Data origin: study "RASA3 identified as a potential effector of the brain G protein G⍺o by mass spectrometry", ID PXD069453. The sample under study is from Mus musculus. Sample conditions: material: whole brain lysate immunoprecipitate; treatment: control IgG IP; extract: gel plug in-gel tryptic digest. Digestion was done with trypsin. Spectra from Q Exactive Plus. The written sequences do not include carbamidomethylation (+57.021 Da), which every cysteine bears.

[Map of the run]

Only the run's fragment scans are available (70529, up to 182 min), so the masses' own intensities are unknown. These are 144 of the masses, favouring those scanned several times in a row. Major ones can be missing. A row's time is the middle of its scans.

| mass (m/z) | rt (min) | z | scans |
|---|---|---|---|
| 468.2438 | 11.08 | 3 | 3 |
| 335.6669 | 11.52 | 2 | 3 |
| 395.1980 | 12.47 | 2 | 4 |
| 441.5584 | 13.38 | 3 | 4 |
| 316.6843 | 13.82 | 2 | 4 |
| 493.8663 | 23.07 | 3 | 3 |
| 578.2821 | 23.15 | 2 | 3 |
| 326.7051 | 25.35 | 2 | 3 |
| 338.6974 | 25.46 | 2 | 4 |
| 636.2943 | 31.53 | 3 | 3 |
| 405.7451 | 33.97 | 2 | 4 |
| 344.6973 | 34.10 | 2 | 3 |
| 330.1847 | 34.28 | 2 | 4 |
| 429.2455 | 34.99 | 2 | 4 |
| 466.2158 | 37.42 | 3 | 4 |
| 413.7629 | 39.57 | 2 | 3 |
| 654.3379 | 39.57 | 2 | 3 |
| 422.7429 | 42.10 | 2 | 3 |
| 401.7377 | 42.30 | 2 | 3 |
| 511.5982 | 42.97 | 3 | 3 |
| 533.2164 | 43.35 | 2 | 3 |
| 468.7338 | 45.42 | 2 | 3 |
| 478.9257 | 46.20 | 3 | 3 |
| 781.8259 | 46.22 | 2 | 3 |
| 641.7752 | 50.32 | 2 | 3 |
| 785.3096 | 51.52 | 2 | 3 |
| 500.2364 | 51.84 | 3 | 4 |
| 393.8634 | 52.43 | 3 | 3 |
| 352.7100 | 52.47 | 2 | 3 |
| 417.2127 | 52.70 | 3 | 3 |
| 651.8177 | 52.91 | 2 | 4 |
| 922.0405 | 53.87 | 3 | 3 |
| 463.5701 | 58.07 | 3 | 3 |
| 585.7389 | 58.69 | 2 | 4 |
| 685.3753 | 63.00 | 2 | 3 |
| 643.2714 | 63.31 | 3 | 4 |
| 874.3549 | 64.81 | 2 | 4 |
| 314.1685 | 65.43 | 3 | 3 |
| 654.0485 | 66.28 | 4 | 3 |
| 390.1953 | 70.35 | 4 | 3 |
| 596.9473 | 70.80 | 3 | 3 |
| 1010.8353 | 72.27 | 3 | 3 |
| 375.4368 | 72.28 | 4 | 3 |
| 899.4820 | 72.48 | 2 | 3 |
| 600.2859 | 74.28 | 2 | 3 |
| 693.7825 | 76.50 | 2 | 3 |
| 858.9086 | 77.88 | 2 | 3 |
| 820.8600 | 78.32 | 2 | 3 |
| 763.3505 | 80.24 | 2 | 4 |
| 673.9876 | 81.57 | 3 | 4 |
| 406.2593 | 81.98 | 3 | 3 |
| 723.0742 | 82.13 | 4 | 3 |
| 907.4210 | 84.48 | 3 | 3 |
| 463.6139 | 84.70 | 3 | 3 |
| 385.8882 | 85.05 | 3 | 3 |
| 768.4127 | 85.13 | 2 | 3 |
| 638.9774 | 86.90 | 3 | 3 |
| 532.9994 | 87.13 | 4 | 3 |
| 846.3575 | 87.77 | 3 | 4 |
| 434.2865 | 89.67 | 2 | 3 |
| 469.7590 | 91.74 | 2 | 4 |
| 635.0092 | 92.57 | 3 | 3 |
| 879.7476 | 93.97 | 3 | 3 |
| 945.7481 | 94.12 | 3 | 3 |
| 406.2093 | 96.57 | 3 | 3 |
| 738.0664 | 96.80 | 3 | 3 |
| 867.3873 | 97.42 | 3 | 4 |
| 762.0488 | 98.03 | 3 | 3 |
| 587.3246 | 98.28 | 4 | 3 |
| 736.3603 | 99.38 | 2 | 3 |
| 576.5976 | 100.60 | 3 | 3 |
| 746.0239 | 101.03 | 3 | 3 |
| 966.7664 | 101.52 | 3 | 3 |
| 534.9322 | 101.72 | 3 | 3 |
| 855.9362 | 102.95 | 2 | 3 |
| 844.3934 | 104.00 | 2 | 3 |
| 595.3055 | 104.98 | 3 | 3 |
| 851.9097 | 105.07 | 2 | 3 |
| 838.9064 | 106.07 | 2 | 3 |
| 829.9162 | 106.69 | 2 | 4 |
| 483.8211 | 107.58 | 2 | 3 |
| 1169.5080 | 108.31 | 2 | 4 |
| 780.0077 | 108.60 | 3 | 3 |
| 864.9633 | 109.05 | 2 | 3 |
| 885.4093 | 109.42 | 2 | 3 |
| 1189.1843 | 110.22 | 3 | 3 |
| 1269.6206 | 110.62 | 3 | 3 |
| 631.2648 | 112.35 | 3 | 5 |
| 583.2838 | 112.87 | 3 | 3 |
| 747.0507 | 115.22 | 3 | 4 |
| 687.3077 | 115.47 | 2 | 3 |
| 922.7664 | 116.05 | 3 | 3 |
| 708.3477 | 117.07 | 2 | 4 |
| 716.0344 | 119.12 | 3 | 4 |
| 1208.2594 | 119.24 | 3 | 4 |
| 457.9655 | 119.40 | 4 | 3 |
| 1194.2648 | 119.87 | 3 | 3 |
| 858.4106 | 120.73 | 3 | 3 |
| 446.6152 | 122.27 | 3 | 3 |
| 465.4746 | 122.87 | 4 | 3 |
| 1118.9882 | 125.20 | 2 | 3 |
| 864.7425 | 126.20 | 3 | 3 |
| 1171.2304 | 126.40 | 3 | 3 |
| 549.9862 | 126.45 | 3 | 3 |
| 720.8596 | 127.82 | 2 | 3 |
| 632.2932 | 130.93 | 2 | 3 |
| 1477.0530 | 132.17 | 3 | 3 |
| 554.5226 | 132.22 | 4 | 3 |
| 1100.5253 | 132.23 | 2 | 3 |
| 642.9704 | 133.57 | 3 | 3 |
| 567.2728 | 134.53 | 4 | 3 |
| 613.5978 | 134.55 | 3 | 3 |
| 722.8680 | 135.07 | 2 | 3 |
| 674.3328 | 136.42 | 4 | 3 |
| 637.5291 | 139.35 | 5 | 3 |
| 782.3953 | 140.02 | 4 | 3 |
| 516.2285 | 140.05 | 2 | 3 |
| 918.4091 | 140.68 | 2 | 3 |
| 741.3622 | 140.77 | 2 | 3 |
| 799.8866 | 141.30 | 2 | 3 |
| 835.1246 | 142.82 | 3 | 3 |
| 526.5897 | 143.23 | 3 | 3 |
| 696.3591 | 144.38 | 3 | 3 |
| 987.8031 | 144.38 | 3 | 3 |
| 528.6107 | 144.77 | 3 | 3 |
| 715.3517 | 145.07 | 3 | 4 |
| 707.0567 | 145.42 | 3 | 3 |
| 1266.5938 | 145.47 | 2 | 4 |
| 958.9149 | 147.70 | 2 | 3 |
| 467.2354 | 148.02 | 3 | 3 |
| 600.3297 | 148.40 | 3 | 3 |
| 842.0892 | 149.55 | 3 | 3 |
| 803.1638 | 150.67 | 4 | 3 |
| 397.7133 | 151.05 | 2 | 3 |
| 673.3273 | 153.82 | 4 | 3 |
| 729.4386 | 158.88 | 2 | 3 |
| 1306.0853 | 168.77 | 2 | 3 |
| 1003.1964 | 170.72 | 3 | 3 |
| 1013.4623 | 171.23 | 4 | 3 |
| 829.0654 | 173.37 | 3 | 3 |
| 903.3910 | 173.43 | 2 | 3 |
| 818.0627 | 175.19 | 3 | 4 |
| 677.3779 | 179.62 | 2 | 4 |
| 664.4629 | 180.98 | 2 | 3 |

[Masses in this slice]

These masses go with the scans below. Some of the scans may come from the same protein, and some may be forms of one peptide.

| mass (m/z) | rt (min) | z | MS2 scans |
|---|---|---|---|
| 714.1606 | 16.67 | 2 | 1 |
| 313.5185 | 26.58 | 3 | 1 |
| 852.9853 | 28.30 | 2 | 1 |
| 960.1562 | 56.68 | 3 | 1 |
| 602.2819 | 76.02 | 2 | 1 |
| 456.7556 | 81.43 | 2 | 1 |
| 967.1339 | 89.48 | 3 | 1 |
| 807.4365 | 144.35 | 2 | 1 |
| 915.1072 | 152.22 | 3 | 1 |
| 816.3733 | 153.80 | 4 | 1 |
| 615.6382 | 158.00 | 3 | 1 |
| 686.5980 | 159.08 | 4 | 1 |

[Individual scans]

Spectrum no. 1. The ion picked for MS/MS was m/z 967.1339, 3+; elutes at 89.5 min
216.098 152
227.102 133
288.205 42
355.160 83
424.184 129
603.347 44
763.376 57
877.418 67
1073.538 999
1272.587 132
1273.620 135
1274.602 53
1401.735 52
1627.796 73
First choice: SQDTTNKPQSNAPEQSLPVNCVSELR
Probability correct: 0.90
Other possibilities: nothing close
Source protein: Actin filament-associated protein 1-like 1 (Afap1l1, Q8BZI0)
Fragment ions:
- 216.098: b2
- 227.102: internal PE
- 288.205: y2
- 355.160: internal PEQ
- 603.347: y5
- 763.376: y6
- 877.418: y7
- 1073.538: y9
- 1272.587: b12
- 1627.796: y14

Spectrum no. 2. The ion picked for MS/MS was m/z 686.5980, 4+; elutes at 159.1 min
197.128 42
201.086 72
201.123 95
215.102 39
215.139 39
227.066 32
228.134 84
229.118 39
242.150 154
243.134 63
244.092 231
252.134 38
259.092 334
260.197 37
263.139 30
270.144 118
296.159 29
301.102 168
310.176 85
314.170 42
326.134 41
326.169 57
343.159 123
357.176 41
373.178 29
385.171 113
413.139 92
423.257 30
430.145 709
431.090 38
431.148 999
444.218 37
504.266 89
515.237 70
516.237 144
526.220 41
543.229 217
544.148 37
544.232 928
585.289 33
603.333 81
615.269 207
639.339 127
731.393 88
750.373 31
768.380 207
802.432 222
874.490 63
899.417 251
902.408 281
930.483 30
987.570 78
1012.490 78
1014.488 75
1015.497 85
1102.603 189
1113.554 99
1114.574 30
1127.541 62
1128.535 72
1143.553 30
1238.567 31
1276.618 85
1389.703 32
First choice: APTIEQMKDVYIVQDLMETDLYK
Probability correct: 0.99
Other possibilities: nothing close
Source protein: Mitogen-activated protein kinase 1 (Mapk1, P63085)
Fragment ions:
- 242.150: a3
- 252.134: b3-H2O
- 270.144: b3
- 310.176: y2
- 423.257: y3
- 639.339: y5
- 750.373: y6-H2O
- 768.380: y6
- 899.417: y7
- 1012.490: y8
- 1014.488: b9
- 1015.497: b9 isotope
- 1113.554: b10
- 1127.541: y9
- 1128.535: y9 isotope
- 1238.567: y10-NH3
- 1276.618: b11
- 1389.703: b12

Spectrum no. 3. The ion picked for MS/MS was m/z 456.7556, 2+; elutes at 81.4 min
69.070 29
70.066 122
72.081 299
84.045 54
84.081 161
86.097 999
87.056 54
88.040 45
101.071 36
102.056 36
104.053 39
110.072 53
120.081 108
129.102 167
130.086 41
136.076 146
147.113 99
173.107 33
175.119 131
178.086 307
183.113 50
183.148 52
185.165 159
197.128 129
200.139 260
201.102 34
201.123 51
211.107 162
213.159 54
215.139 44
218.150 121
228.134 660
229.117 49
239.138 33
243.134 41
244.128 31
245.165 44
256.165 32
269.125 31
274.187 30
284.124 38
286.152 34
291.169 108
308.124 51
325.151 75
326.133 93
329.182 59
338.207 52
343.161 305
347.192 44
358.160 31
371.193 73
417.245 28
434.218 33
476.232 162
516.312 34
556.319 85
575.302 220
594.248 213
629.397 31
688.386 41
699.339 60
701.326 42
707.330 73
First choice: (pyro)-QIIVEEAK
Probability correct: 0.99
Other possibilities: nothing close
Source protein: Cofilin-2 (Cfl2, P45591)
Fragment ions:
- 72.081: imm V
- 84.045: a1
- 84.081: imm K-NH3
- 86.097: imm L/I
- 101.071: imm Q
- 102.056: imm E
- 129.102: y1-H2O
- 130.086: y1-NH3
- 147.113: y1
- 197.128: a2
- 200.139: y2-H2O
- 201.123: y2-NH3
- 218.150: y2
- 329.182: y3-H2O
- 338.207: b3
- 347.192: y3
- 358.160: internal VEE
- 476.232: y4
- 575.302: y5
- 688.386: y6

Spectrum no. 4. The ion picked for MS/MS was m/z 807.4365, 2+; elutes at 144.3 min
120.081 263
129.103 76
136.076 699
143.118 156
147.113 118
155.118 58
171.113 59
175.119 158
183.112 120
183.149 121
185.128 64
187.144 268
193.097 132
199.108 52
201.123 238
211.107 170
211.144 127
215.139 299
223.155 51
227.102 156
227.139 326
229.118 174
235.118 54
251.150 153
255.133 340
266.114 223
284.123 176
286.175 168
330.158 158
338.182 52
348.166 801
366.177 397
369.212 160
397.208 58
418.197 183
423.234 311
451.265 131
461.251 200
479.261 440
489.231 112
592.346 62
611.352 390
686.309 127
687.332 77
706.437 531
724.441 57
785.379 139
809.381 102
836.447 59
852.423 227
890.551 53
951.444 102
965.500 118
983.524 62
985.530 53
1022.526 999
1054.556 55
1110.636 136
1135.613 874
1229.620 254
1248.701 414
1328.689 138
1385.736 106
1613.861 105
First choice: TLAVDENFLPELPR
Probability correct: 0.90
Other possibilities: nothing close
Source protein: Leucine-rich repeat-containing protein 7 (Lrrc7, Q80TE7)
Fragment ions:
- 120.081: imm F
- 175.119: y1
- 187.144: a2
- 215.139: b2
- 286.175: b3
- 611.352: y5
- 706.437: y6-H2O
- 724.441: y6
- 985.530: y8
- 1229.620: b11
- 1328.689: y11
- 1613.861: precursor

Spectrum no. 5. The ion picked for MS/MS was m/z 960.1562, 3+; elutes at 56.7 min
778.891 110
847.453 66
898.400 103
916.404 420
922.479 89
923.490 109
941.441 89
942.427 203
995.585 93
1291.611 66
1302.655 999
First choice: DRTDLHTHVNSIALRGCEVAPGFGPR with an M+3 precursor
Probability correct: 0.60
Other possibilities: nothing close
Source protein: Actin filament-associated protein 1-like 1 (Afap1l1, Q8BZI0), if the peptide is right
Fragment ions:
- 778.891: b14-NH3^2
- 1302.655: y12

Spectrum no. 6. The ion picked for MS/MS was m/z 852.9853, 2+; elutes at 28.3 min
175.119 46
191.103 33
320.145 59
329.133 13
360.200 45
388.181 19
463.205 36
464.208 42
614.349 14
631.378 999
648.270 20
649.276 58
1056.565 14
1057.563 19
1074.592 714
First choice: unknown

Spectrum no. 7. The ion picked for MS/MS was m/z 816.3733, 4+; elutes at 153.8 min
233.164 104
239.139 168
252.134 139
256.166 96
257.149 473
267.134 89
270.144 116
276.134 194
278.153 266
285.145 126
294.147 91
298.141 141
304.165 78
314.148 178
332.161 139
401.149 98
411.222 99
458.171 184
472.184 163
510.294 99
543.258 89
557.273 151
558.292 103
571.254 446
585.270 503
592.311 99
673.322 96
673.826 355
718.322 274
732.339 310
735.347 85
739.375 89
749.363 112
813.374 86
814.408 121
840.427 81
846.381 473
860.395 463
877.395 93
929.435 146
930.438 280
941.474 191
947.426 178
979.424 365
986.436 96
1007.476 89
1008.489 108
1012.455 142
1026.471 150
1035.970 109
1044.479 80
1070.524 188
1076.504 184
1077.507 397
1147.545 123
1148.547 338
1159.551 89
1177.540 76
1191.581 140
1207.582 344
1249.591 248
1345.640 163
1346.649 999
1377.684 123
First choice: no peptide assigned

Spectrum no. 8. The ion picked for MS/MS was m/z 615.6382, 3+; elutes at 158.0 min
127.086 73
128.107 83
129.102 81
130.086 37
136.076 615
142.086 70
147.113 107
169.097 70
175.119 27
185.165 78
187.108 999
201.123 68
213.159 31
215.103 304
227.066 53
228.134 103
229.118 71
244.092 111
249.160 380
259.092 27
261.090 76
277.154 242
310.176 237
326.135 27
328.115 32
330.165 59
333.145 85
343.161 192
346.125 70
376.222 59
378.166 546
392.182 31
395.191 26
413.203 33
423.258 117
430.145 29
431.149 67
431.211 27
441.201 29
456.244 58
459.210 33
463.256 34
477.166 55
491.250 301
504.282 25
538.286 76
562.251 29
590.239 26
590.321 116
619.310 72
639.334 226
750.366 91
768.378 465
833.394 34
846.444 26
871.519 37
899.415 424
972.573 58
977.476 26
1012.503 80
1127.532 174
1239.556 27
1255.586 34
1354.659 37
Compared with scan 2, this peptide measures about 898.47 Da lighter. Recurring here: that scan's y2, y3, y5, y6, y7, y8 and y9.
First choice: DVYIVQDLMETDLYK
Probability correct: 0.99
Other possibilities: nothing close
Source protein: Mitogen-activated protein kinase 1 (Mapk1, P63085) (or a close relative)
Fragment ions:
- 129.102: y1-H2O
- 130.086: y1-NH3
- 136.076: imm Y
- 147.113: y1
- 185.165: internal IV-CO
- 187.108: a2
- 201.123: internal DL-CO
- 213.159: internal IV
- 215.103: b2
- 228.134: internal VQ
- 229.118: internal DL
- 244.092: internal QD
- 249.160: internal YI-CO
- 261.090: internal ME
- 277.154: internal YI
- 310.176: y2
- 328.115: internal ETD-H2O
- 330.165: internal TDL
- 343.161: internal VQD
- 346.125: internal ETD
- 376.222: internal VYI
- 378.166: b3
- 392.182: internal DLY
- 423.258: y3
- 456.244: internal IVQD
- 459.210: internal ETDL
- 463.256: a4
- 477.166: internal METD
- 491.250: b4
- 504.282: internal YIVQ
- 538.286: y4
- 590.321: b5
- 639.334: y5
- 750.366: y6-H2O
- 768.378: y6
- 899.415: y7
- 1012.503: y8
- 1127.532: y9
- 1255.586: y10
- 1354.659: y11

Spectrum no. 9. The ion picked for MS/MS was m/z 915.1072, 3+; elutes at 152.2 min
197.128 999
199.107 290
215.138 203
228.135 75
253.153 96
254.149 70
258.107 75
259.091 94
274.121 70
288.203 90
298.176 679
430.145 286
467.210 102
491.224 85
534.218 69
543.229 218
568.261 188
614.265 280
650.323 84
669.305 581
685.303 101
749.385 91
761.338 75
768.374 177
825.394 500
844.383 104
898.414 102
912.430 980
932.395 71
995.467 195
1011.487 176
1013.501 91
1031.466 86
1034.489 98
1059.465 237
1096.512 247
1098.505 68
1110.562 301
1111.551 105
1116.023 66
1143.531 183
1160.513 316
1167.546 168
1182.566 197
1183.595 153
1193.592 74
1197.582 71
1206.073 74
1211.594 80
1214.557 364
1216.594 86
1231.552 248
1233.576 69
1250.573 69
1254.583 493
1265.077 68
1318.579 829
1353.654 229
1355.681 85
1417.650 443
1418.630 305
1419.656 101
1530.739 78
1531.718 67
First choice: no peptide assigned

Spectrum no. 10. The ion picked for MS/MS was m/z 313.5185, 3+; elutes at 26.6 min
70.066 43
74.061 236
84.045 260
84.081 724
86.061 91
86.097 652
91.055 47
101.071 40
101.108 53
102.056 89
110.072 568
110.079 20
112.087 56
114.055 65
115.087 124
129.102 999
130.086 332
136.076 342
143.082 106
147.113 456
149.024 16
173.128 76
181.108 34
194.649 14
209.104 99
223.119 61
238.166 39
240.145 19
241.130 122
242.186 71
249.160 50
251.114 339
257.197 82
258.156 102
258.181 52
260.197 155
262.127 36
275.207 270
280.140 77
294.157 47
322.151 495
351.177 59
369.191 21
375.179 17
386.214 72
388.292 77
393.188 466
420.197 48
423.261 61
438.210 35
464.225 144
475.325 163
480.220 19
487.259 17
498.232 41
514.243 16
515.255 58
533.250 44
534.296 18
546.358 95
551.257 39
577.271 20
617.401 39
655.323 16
First choice: (ac)-AHAAASIKK
Probability correct: 0.99
Other possibilities: nothing close
Source protein: Isoform 7 of Ankyrin-2 (Ank2, Q8C8R3-7)
Fragment ions:
- 74.061: y1^2
- 84.081: imm K-NH3
- 86.061: a1
- 86.097: imm L/I
- 101.108: imm K
- 110.072: imm H
- 114.055: b1
- 115.087: internal AA-CO
- 129.102: y1-H2O
- 130.086: y1-NH3
- 143.082: internal AA
- 147.113: y1
- 181.108: internal HA-CO
- 194.649: y3^2
- 209.104: internal HA
- 223.119: a2
- 238.166: y4^2
- 242.186: internal IK
- 251.114: b2
- 257.197: y2-H2O
- 258.181: y2-NH3
- 275.207: y2
- 280.140: internal HAA
- 294.157: a3
- 322.151: b3
- 351.177: internal HAAA
- 375.179: b4-H2O
- 388.292: y3
- 393.188: b4
- 464.225: b5
- 475.325: y4
- 533.250: b6-H2O
- 546.358: y5
- 551.257: b6
- 617.401: y6

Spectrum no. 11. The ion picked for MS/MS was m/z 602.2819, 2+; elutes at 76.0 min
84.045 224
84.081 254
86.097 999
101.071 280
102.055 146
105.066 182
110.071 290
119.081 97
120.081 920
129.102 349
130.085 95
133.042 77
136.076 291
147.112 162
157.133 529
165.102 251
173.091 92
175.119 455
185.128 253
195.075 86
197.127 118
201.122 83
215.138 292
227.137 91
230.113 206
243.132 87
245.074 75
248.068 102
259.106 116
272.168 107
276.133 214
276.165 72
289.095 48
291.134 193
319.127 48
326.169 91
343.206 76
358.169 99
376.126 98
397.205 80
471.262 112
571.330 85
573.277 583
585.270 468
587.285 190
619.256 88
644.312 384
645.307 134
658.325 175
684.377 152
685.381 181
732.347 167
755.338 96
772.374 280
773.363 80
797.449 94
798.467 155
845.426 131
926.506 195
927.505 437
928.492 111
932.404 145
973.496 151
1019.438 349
First choice: ALSCQAPWDR
Probability correct: 0.99
Other possibilities: nothing close
Source protein: Leucine-rich repeat-containing protein 7 (Lrrc7, Q80TE7)
Fragment ions:
- 84.045: imm Q-NH3
- 86.097: imm L/I
- 101.071: imm Q
- 133.042: imm C(cam)
- 157.133: a2
- 175.119: y1
- 185.128: b2
- 376.126: internal SCQ
- 573.277: y4
- 644.312: y5
- 772.374: y6
- 932.404: y7
- 1019.438: y8

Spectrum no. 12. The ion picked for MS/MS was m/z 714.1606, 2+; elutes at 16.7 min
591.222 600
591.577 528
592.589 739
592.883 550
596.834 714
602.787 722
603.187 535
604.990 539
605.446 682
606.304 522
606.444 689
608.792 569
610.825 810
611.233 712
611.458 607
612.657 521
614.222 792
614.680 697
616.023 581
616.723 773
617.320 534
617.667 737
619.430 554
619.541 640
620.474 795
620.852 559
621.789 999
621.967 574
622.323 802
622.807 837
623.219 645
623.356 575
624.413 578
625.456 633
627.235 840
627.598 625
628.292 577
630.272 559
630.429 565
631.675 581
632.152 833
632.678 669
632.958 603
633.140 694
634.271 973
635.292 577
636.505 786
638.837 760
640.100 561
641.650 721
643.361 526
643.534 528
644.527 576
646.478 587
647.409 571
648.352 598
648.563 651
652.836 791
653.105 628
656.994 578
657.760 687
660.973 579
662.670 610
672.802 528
First choice: not identified

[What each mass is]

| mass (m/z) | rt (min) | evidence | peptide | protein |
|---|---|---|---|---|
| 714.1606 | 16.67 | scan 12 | not assigned | - |
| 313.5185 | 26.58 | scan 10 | (ac)-AHAAASIKK | Ank2 |
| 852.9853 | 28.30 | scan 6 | not assigned | - |
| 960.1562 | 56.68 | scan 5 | DRTDLHTHVNSIALRGCEVAPGFGPR with an M+3 precursor (uncertain) | Afap1l1, if the peptide is right |
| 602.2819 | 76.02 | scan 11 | ALSCQAPWDR | Lrrc7 |
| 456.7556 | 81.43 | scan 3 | (pyro)-QIIVEEAK | Cfl2 |
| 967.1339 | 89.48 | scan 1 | SQDTTNKPQSNAPEQSLPVNCVSELR | Afap1l1 |
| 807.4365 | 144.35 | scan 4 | TLAVDENFLPELPR | Lrrc7 |
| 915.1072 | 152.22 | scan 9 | not assigned | - |
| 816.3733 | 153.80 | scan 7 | not assigned | - |
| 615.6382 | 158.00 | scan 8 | DVYIVQDLMETDLYK | Mapk1 (or a close relative) |
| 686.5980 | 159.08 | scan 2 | APTIEQMKDVYIVQDLMETDLYK | Mapk1 |

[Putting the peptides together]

- Scans 2 and 8: 2 peptides of Mitogen-activated protein kinase 1 (Mapk1, P63085). These scans cover residues 90-112 of its 358 residues. 1 of the peptides could also come from a close relative.
- Scans 4 and 11: 2 peptides of Leucine-rich repeat-containing protein 7 (Lrrc7, Q80TE7). These scans cover residues 326-339 and 478-487 of its 1490 residues.